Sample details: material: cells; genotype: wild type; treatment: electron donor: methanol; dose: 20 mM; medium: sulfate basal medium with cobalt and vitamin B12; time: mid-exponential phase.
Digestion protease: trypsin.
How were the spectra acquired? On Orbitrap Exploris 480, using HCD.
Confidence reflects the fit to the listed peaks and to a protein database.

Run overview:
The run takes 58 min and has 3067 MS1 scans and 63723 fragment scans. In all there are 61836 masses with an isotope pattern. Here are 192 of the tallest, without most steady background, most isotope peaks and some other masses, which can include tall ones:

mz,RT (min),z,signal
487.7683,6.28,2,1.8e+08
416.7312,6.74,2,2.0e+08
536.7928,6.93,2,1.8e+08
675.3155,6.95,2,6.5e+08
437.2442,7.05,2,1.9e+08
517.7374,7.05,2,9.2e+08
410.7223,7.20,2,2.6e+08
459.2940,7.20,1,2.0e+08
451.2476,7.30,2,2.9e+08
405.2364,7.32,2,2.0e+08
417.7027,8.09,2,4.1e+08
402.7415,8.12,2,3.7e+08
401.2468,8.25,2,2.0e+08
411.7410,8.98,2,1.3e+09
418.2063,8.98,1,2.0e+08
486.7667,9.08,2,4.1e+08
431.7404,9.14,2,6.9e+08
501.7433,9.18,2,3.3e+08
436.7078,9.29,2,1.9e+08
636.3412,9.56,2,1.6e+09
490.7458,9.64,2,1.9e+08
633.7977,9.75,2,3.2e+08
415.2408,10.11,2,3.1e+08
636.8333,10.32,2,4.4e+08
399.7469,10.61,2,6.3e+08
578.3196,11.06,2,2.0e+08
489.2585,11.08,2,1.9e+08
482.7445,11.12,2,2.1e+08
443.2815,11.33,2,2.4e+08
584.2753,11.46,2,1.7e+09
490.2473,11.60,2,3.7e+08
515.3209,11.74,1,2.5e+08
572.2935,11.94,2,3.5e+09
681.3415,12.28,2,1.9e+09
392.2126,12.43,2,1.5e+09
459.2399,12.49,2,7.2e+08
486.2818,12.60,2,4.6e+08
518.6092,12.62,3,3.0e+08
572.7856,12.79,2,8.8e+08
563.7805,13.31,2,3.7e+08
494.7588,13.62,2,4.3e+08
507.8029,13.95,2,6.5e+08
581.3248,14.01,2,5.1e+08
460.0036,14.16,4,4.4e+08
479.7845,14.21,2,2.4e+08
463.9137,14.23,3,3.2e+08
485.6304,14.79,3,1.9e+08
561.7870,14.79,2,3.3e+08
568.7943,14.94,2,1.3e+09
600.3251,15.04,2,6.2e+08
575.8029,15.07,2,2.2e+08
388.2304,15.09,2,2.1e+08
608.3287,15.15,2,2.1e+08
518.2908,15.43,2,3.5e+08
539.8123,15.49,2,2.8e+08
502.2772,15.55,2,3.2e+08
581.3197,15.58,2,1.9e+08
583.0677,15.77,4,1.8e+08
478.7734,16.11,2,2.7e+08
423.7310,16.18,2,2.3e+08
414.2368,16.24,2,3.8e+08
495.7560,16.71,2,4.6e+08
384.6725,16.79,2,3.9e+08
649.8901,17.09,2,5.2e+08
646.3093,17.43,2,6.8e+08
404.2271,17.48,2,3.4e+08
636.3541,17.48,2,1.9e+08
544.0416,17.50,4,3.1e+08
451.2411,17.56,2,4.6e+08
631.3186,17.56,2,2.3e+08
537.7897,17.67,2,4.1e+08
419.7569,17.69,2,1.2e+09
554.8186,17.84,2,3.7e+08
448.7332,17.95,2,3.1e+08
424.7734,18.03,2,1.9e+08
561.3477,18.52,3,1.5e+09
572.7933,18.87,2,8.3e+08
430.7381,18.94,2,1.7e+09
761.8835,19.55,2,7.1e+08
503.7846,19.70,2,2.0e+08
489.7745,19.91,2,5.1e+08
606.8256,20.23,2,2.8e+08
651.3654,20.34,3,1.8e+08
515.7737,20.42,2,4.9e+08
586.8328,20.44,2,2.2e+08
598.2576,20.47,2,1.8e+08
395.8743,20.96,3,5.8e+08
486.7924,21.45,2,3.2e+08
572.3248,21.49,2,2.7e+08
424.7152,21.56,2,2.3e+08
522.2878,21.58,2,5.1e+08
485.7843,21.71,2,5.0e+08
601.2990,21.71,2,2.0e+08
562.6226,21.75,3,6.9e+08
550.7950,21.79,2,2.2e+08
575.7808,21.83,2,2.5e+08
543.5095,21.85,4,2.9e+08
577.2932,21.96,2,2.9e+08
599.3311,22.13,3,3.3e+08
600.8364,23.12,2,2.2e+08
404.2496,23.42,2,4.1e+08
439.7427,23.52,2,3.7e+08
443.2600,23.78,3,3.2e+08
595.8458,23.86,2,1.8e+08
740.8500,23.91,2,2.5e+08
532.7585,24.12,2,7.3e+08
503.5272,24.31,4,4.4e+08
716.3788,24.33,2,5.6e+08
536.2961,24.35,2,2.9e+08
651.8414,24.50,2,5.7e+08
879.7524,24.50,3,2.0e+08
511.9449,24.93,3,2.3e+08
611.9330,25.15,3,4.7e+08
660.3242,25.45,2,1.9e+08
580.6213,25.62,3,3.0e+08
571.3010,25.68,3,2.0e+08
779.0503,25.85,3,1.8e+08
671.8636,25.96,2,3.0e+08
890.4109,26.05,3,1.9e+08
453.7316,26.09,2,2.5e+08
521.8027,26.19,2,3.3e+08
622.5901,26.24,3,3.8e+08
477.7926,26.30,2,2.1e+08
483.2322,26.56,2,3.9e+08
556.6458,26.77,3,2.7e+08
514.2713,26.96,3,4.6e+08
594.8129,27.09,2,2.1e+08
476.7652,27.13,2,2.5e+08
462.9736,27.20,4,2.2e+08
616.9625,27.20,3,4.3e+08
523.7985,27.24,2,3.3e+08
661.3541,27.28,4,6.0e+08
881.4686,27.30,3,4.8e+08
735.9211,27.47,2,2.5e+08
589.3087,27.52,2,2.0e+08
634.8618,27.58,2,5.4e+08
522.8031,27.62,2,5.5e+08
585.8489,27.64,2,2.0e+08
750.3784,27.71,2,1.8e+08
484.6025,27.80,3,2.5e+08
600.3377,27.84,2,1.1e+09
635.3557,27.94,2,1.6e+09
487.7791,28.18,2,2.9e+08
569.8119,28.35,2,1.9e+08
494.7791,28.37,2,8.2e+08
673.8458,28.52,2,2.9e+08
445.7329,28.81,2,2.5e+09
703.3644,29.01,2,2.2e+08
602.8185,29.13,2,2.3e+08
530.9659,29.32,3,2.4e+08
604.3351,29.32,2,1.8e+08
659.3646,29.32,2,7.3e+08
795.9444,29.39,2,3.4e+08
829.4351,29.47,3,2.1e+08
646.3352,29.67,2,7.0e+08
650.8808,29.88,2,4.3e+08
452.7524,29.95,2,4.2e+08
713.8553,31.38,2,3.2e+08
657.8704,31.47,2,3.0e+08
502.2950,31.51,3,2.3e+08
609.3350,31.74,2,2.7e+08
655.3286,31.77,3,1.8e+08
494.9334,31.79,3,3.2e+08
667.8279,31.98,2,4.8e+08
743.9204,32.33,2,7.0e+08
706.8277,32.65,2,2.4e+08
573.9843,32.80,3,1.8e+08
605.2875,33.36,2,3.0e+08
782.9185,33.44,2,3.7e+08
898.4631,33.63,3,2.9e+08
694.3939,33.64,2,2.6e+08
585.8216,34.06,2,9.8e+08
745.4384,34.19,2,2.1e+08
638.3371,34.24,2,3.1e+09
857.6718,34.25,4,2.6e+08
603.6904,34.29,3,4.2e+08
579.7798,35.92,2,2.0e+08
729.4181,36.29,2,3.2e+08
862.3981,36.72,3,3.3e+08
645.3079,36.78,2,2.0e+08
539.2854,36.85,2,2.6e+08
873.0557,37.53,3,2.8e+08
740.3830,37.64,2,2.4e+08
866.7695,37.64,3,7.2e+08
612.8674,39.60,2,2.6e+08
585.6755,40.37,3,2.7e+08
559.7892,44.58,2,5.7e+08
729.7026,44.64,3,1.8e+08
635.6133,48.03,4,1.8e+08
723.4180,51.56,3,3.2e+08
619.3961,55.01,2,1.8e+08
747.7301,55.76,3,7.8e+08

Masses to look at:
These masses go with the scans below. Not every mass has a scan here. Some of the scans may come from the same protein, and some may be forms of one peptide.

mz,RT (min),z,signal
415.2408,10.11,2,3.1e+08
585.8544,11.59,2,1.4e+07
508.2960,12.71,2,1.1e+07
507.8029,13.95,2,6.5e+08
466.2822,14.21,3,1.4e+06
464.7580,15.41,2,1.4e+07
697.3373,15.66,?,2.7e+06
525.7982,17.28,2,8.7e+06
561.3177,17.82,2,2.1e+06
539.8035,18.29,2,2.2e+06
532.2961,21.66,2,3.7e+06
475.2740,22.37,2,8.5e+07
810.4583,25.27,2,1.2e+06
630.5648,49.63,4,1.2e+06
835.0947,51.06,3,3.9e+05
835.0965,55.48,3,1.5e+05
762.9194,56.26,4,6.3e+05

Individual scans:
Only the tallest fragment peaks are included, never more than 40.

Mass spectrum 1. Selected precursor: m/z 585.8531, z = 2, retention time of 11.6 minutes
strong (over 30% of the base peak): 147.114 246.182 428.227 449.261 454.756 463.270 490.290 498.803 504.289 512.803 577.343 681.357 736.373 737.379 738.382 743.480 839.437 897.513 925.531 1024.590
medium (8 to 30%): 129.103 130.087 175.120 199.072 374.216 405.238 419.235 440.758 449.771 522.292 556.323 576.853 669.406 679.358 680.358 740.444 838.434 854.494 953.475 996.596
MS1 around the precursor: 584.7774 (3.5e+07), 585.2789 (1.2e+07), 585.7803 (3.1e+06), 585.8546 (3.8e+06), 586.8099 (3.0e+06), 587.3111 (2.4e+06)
Proposed peptides:
1) RGVDKLANAVK | 99%
Explained peaks:
| m/z | ion |
|---|---|
| 129.103 | y1-H2O |
| 130.087 | y1-NH3 |
| 147.114 | y1 |
| 246.182 | y2 |
| 419.235 | b8-NH3^2+ |
| 428.227 | b4 |
| 454.756 | b9-NH3^2+ |
| 463.270 | b9^2+ |
| 498.803 | y10-H2O^2+ |
| 504.289 | b10-NH3^2+ |
| 512.803 | b10^2+ |
| 556.323 | b5 |
| 576.853 | precursor-H2O^2+ |
| 577.343 | precursor-NH3^2+ |
| 669.406 | b6 |
| 740.444 | b7 |
| 743.480 | y7 |
| 854.494 | b8 |
| 925.531 | b9 |
| 996.596 | y10-H2O |
| 1024.590 | b10 |

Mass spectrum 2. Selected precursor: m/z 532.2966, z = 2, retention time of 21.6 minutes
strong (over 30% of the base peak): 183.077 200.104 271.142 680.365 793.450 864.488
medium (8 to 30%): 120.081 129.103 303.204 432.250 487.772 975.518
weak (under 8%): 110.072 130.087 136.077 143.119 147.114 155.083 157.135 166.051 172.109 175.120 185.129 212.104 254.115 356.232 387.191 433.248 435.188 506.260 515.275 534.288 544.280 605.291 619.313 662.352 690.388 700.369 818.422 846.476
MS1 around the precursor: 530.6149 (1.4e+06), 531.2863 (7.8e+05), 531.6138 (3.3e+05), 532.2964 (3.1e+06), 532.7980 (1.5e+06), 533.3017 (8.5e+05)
Proposed peptides:
1) AQAIFTEGVK | 99%
Explained peaks:
| m/z | ion |
|---|---|
| 120.081 | imm F |
| 129.103 | y1-H2O |
| 130.087 | y1-NH3 |
| 147.114 | y1 |
| 157.135 | internal-AI-CO |
| 172.109 | a2 |
| 183.077 | b2-NH3 |
| 185.129 | internal-AI |
| 200.104 | b2 |
| 254.115 | b3-NH3 |
| 271.142 | b3 |
| 303.204 | y3 |
| 387.191 | internal-TEGV |
| 432.250 | y4 |
| 433.248 | internal-AIFT |
| 435.188 | internal-FTEG |
| 487.772 | y9-H2O^2+ |
| 662.352 | y6-H2O |
| 680.365 | y6 |
| 793.450 | y7 |
| 846.476 | y8-H2O |
| 864.488 | y8 |
| 975.518 | y9-NH3 |

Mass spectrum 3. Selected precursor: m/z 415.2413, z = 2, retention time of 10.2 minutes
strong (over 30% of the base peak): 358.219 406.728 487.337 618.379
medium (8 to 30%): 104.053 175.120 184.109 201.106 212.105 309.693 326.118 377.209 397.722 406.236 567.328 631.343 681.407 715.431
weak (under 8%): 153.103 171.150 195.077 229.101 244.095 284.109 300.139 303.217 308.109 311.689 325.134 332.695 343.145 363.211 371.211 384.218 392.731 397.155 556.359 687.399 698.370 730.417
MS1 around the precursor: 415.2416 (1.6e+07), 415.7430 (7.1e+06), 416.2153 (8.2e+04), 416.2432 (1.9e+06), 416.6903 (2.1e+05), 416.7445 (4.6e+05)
Proposed peptides:
1) NPMAIKR | 99%
Explained peaks:
| m/z | ion |
|---|---|
| 104.053 | imm M |
| 175.120 | y1 |
| 184.109 | a2 |
| 195.077 | b2-NH3 |
| 201.106 | internal-PM-CO |
| 212.105 | b2 |
| 229.101 | internal-PM |
| 300.139 | internal-PMA |
| 303.217 | y2 |
| 309.693 | y5^2+ |
| 325.134 | b3-H2O |
| 326.118 | b3-NH3 |
| 343.145 | b3 |
| 358.219 | y6^2+ |
| 397.155 | b4-NH3 |
| 406.236 | precursor-H2O^2+ |
| 406.728 | precursor-NH3^2+ |
| 487.337 | y4 |
| 618.379 | y5 |
| 715.431 | y6 |

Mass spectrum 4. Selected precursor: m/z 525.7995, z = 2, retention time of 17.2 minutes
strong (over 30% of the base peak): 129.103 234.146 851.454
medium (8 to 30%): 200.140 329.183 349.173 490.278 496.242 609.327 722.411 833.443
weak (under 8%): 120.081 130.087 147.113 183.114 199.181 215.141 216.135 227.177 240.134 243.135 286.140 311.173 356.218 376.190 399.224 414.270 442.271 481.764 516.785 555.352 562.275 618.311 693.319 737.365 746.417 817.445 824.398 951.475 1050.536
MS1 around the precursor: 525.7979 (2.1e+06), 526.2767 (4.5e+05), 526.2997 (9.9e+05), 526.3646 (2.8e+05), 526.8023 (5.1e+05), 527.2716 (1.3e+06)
Proposed peptides:
1) AKEILFDSK | 99%
Explained peaks:
| m/z | ion |
|---|---|
| 120.081 | imm F |
| 129.103 | y1-H2O |
| 130.087 | y1-NH3 |
| 147.113 | y1 |
| 183.114 | b2-NH3 |
| 199.181 | internal-IL-CO |
| 200.140 | b2 |
| 215.141 | internal-EI-CO |
| 216.135 | y2-H2O |
| 227.177 | internal-IL |
| 234.146 | y2 |
| 243.135 | internal-EI |
| 311.173 | b3-H2O |
| 329.183 | b3 |
| 349.173 | y3 |
| 356.218 | internal-EIL |
| 376.190 | internal-LFD |
| 414.270 | a4 |
| 442.271 | b4 |
| 481.764 | y8-NH3^2+ |
| 490.278 | y8^2+ |
| 496.242 | y4 |
| 555.352 | b5 |
| 609.327 | y5 |
| 722.411 | y6 |
| 817.445 | b7 |
| 833.443 | y7-H2O |
| 851.454 | y7 |

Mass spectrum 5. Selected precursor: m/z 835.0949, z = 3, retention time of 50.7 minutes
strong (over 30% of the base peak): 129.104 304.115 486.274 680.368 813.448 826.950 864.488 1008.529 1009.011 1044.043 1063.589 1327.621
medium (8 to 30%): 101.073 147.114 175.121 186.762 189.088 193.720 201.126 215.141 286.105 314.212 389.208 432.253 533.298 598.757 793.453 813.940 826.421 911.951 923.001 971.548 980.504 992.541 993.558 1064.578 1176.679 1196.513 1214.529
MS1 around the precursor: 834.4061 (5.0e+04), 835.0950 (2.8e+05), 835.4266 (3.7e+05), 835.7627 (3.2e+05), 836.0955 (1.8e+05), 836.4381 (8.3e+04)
Against scan 2, the neutral mass is about 1439.68 Da heavier. Shared peaks include that scan's y1, y4, y6, y7 and y8.
Proposed peptides:
1) TSDIAGDGTTTATILAQAIFTEGVK plus a sodium ion in place of a proton (+21.982 Da), site not determined | 90%
Explained peaks:
| m/z | ion |
|---|---|
| 101.073 | imm Q |
| 129.104 | y1-H2O |
| 147.114 | y1 |
| 189.088 | b2 |
| 215.141 | internal-TI |
| 286.105 | b3-H2O |
| 304.115 | b3 |
| 432.253 | y4 |
| 533.298 | y5 |
| 680.368 | y6 |
| 793.453 | y7 |
| 864.488 | y8 |
| 992.541 | y9 |
| 1008.529 | y20^2+ |
| 1044.043 | y21^2+ |
| 1063.589 | y10 |
| 1176.679 | y11 |
| 1196.513 | b13-H2O |
| 1214.529 | b13 |
| 1327.621 | b14 |

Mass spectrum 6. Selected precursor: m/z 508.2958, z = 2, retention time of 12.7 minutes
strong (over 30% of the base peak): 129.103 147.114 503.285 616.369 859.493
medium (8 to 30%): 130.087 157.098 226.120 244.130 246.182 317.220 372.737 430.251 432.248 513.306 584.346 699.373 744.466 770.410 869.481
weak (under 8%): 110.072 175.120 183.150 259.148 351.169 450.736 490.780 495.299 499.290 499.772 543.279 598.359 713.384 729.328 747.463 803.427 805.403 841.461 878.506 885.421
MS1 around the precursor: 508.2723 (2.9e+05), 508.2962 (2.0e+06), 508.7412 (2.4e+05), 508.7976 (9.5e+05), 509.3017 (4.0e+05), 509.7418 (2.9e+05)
Against scan 1, this peptide measures about 155.11 Da lighter. Recurring here: scan 1's y1 and y2. Shifted by that mass: that scan's b8 to 699.373 (b7 here), b9 to 770.410 (b8 here), b10 to 869.481 (b9 here).
Proposed peptides:
1) GVDKLAN(+0.98)AVK | 99%
Explained peaks:
| m/z | ion |
|---|---|
| 129.103 | a2 |
| 130.087 | y1-NH3 |
| 147.114 | y1 |
| 157.098 | b2 |
| 244.130 | a3 |
| 246.182 | y2 |
| 317.220 | y3 |
| 372.737 | y7^2+ |
| 430.251 | y8^2+ |
| 432.248 | y4 |
| 495.299 | b5-H2O |
| 499.290 | precursor-H2O^2+ |
| 503.285 | y5 |
| 513.306 | b5 |
| 584.346 | b6 |
| 616.369 | y6 |
| 699.373 | b7 |
| 744.466 | y7 |
| 770.410 | b8 |
| 859.493 | y8 |
| 869.481 | b9 |

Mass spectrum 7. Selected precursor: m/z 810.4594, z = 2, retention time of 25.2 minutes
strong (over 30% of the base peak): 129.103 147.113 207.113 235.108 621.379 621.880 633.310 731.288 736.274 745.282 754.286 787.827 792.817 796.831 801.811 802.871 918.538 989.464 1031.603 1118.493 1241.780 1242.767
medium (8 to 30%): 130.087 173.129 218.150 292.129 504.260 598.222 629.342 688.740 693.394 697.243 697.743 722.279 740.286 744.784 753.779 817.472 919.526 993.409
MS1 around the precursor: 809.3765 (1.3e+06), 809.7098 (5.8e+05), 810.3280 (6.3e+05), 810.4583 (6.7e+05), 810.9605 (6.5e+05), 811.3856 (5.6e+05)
Proposed peptides:
1) SFGSPIITKDGVTVAK | 99%
Explained peaks:
| m/z | ion |
|---|---|
| 129.103 | y1-H2O |
| 130.087 | y1-NH3 |
| 147.113 | y1 |
| 207.113 | a2 |
| 218.150 | y2 |
| 235.108 | b2 |
| 292.129 | b3 |
| 621.379 | y12^2+ |
| 621.880 | y12^2+ iso1 |
| 693.394 | y14^2+ |
| 817.472 | y8 |
| 918.538 | y9 |
| 1031.603 | y10 |
Likely co-fragmented peptide: RIMLDNMDEPTMR (2+), giving y4 504.260, b5 629.342, y8 993.409, b9 1118.493

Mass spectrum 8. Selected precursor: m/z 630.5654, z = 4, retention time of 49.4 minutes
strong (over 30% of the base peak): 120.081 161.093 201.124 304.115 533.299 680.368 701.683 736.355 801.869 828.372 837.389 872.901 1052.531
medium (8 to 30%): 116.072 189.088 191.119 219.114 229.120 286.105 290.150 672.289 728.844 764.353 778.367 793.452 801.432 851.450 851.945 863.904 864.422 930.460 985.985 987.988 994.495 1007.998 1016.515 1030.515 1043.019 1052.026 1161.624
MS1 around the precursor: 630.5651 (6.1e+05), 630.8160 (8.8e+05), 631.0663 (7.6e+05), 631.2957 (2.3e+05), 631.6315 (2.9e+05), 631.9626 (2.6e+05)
Proposed peptides: unassigned

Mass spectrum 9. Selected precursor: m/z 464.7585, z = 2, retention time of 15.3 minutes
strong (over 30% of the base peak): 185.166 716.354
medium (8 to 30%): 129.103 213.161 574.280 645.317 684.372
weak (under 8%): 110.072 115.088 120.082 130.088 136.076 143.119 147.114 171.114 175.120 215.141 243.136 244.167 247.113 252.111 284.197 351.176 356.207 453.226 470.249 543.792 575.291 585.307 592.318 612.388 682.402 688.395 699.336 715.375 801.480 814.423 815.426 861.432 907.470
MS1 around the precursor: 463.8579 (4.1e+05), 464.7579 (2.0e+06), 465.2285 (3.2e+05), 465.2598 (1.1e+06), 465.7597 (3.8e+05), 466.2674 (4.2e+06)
Proposed peptides:
1) LVAAGRNPM | 99%
Explained peaks:
| m/z | ion |
|---|---|
| 143.119 | internal-VA-CO |
| 171.114 | internal-VA |
| 185.166 | a2 |
| 213.161 | b2 |
| 247.113 | y2 |
| 284.197 | b3 |
| 356.207 | internal-AAGR |
| 574.280 | y5 |
| 645.317 | y6 |
| 682.402 | b7 |
| 716.354 | y7 |
| 815.426 | y8 |

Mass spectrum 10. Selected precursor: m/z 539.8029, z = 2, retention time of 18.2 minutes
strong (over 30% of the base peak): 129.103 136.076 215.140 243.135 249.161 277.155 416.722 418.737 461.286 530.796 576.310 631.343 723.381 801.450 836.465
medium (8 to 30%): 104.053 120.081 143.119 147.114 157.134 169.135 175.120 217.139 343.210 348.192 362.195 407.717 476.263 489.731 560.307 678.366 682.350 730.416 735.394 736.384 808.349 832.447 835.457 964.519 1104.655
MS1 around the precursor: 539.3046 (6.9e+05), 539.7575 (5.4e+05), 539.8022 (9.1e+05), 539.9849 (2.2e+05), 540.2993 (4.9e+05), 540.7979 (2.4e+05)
Proposed peptides:
1) EILFDSKAR | 98%
Explained peaks:
| m/z | ion |
|---|---|
| 120.081 | imm F |
| 175.120 | y1 |
| 215.140 | a2 |
| 243.135 | b2 |
| 362.195 | y6^2+ |
| 418.737 | y7^2+ |
| 461.286 | y4 |
| 530.796 | precursor-H2O^2+ |
| 576.310 | y5 |
| 723.381 | y6 |
| 836.465 | y7 |

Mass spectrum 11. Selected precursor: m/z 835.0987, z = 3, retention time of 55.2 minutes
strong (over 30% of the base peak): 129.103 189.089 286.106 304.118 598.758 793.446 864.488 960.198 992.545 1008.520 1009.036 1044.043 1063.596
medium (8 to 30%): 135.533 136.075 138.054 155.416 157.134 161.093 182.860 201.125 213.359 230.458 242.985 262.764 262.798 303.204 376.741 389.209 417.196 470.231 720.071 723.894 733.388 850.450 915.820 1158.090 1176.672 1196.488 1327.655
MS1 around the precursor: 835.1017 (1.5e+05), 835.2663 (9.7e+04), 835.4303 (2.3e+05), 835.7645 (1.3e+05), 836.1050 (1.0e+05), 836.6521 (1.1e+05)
Proposed peptides:
1) TSDIAGDGTTTATILAQAIFTEGVK, carrying a sodium ion in place of a proton (+21.982 Da) at an undetermined site | 40%
2) something else | 60%
Explained peaks:
| m/z | ion |
|---|---|
| 129.103 | y1-H2O |
| 161.093 | a2 |
| 189.089 | b2 |
| 286.106 | b3-H2O |
| 303.204 | y3 |
| 304.118 | b3 |
| 417.196 | b4 |
| 470.231 | b5-H2O |
| 793.446 | y7 |
| 864.488 | y8 |
| 992.545 | y9 |
| 1008.520 | y20^2+ |
| 1044.043 | y21^2+ |
| 1063.596 | y10 |
| 1158.090 | y23^2+ |
| 1176.672 | y11 |
| 1196.488 | b13-H2O |

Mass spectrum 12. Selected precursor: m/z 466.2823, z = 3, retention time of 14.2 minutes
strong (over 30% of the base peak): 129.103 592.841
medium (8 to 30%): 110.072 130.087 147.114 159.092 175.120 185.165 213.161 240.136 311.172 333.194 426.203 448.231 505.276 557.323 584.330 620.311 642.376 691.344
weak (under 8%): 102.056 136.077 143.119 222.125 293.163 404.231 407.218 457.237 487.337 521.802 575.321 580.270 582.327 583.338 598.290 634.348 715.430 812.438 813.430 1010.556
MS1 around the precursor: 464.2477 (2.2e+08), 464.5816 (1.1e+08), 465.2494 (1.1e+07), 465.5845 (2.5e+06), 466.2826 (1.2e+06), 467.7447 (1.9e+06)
Against scan 3, this peptide measures about 567.36 Da heavier. Shared peaks include that scan's y1, y4 and y6.
Proposed peptides:
1) LVAAGRNPMAIKR | 99%
Explained peaks:
| m/z | ion |
|---|---|
| 175.120 | y1 |
| 185.165 | a2 |
| 213.161 | b2 |
| 333.194 | b7-NH3^2+ |
| 487.337 | y4 |
| 521.802 | y9^2+ |
| 557.323 | y10^2+ |
| 584.330 | y11-NH3^2+ |
| 592.841 | y11^2+ |
| 642.376 | y12^2+ |
| 715.430 | y6 |

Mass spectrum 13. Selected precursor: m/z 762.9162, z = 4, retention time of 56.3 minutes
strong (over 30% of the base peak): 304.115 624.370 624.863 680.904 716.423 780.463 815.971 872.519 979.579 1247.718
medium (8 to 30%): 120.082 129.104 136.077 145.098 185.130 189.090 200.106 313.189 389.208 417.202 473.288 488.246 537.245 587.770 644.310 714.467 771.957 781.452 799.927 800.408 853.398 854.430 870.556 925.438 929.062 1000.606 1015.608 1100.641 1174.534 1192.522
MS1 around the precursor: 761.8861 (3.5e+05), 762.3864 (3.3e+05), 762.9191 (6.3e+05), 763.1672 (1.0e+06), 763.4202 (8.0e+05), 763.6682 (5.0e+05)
Proposed peptides:
1) TSDIAGDGTTTATILAQAIFTEGVKLVAAGR | 99%
Explained peaks:
| m/z | ion |
|---|---|
| 120.082 | imm F |
| 185.130 | internal-IA |
| 189.090 | b2 |
| 200.106 | internal-AQ |
| 304.115 | b3 |
| 313.189 | internal-LAQ |
| 389.208 | a4 |
| 417.202 | b4 |
| 473.288 | y5 |
| 488.246 | b5 |
| 624.370 | y12^2+ |
| 680.904 | y13^2+ |
| 714.467 | y7 |
| 716.423 | y14^2+ |
| 780.463 | y15^2+ |
| 815.971 | y16^2+ |
| 870.556 | y9 |
| 872.519 | y17^2+ |
| 929.062 | y18^2+ |
| 979.579 | y19^2+ |
| 1100.641 | y11 |
| 1174.534 | b13-H2O |
| 1192.522 | b13 |
| 1247.718 | y12 |

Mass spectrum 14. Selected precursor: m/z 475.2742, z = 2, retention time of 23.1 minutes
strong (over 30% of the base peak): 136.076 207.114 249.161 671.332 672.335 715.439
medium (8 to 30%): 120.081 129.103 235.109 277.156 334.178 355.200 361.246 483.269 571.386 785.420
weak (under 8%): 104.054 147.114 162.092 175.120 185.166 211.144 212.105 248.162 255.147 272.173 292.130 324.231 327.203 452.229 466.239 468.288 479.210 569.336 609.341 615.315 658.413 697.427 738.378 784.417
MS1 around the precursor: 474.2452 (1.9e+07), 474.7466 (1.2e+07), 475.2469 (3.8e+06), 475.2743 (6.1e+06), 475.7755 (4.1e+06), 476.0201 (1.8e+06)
Against scan 7, the neutral mass is about 670.37 Da lighter. The peaks in common include that scan's b2, b3 and y1. Moved by the same mass: that scan's y9 to 248.162 (y2 here).
Proposed peptides:
1) SFGSPIITK | 99%
Explained peaks:
| m/z | ion |
|---|---|
| 120.081 | imm F |
| 129.103 | y1-H2O |
| 147.114 | y1 |
| 207.114 | a2 |
| 211.144 | internal-PI |
| 235.109 | b2 |
| 248.162 | y2 |
| 292.130 | b3 |
| 324.231 | internal-PII |
| 355.200 | internal-GSPI |
| 361.246 | y3 |
| 571.386 | y5 |
| 658.413 | y6 |
| 697.427 | y7-H2O |
| 715.439 | y7 |
| 785.420 | b8-H2O |
Likely co-fragmented peptide: YLGMPNPR (2+), giving y1 175.120, y2 272.173, b2 277.156, b3 334.178, y4 483.269, y6 671.332, y7 784.417

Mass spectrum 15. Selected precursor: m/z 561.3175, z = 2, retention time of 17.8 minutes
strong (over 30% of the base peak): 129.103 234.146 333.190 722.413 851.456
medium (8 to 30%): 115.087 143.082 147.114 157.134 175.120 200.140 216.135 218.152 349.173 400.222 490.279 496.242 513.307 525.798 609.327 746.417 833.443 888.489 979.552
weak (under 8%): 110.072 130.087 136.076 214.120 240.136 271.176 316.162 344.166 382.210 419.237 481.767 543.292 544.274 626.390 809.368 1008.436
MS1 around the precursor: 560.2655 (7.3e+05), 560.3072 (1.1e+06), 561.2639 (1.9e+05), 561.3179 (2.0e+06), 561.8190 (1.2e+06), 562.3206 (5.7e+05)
Relative to scan 4, the neutral mass is about 71.04 Da heavier. The peaks in common include scan 4's y1, y2, y3, y4, y5, y6, y7 and y8^2+. Moved by the same mass: scan 4's b2 to 271.176 (b3 here), b3 to 400.222 (b4 here), b4 to 513.307 (b5 here), b5 to 626.390 (b6 here), b7 to 888.489 (b8 here).
Proposed peptides:
1) AAKEILFDSK | 99%
Explained peaks:
| m/z | ion |
|---|---|
| 115.087 | a2 |
| 129.103 | y1-H2O |
| 130.087 | y1-NH3 |
| 143.082 | b2 |
| 147.114 | y1 |
| 200.140 | internal-AK |
| 216.135 | y2-H2O |
| 234.146 | y2 |
| 271.176 | b3 |
| 349.173 | y3 |
| 382.210 | b4-H2O |
| 400.222 | b4 |
| 481.767 | y8-NH3^2+ |
| 490.279 | y8^2+ |
| 496.242 | y4 |
| 513.307 | b5 |
| 525.798 | y9^2+ |
| 609.327 | y5 |
| 626.390 | b6 |
| 722.413 | y6 |
| 833.443 | y7-H2O |
| 851.456 | y7 |
| 888.489 | b8 |
| 979.552 | y8 |

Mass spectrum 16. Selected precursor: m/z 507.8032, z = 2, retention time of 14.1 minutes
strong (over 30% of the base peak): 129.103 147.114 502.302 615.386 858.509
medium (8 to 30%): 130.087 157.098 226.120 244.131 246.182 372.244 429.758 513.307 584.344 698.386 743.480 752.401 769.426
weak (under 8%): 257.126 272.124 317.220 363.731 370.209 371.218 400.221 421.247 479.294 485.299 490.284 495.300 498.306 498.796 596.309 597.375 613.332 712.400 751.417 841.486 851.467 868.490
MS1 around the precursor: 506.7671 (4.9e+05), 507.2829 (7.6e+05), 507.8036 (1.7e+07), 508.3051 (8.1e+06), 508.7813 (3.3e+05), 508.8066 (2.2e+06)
Against scan 6, this peptide measures about 0.99 Da lighter. The peaks in common include that scan's b2, b5, b6, y1, y2 and y3. Moved by the same mass: that scan's b7 to 698.386, b8 to 769.426, b9 to 868.490, y5 to 502.302, y6 to 615.386.
Proposed peptides:
1) GVDKLANAVK | 99%
Explained peaks:
| m/z | ion |
|---|---|
| 129.103 | a2 |
| 130.087 | y1-NH3 |
| 147.114 | y1 |
| 157.098 | b2 |
| 244.131 | a3 |
| 246.182 | y2 |
| 257.126 | internal-ANA |
| 272.124 | b3 |
| 317.220 | y3 |
| 363.731 | y7-NH3^2+ |
| 370.209 | internal-LANA |
| 372.244 | y7^2+ |
| 400.221 | b4 |
| 421.247 | y8-NH3^2+ |
| 429.758 | y8^2+ |
| 479.294 | y9^2+ |
| 495.300 | b5-H2O |
| 498.796 | precursor-H2O^2+ |
| 502.302 | y5 |
| 513.307 | b5 |
| 584.344 | b6 |
| 615.386 | y6 |
| 698.386 | b7 |
| 743.480 | y7 |
| 751.417 | b8-H2O |
| 752.401 | b8-NH3 |
| 769.426 | b8 |
| 841.486 | y8-NH3 |
| 851.467 | b9-NH3 |
| 858.509 | y8 |
| 868.490 | b9 |

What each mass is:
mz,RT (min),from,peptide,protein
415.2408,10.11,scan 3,NPMAIKR,groL
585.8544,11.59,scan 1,RGVDKLANAVK,groL
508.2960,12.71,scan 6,GVDKLAN(+0.98)AVK,groL
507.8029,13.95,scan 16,GVDKLANAVK,groL
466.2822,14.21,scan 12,LVAAGRNPMAIKR,groL
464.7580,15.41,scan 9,LVAAGRNPM,groL
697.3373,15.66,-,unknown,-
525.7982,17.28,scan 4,AKEILFDSK,groL
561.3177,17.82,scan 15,AAKEILFDSK,groL
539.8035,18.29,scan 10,EILFDSKAR,groL
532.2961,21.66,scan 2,AQAIFTEGVK,groL
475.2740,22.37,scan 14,SFGSPIITK,groL
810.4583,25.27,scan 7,SFGSPIITKDGVTVAK,groL
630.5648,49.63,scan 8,unknown,-
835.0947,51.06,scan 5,TSDIAGDGTTTATILAQAIFTEGVK + a sodium ion in place of a proton (+21.982 Da) (site open),groL
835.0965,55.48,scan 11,"TSDIAGDGTTTATILAQAIFTEGVK and a sodium ion in place of a proton (+21.982 Da), position not fixed by the fragments (only a guess)","groL, if the peptide is right"
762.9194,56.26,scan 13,TSDIAGDGTTTATILAQAIFTEGVKLVAAGR,groL

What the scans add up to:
- Scans 1, 2, 3, 4, 5, 6, 7, 9, 10, 12, 13, 14, 15 and 16: 13 peptides of Chaperonin GroEL (groL, A0A4V0YRB5, Solidesulfovibrio carbinolicus). These scans cover residues 2-13, 18-28, 43-58 and 81-118 of its 546 residues. Scan 11 may belong here too.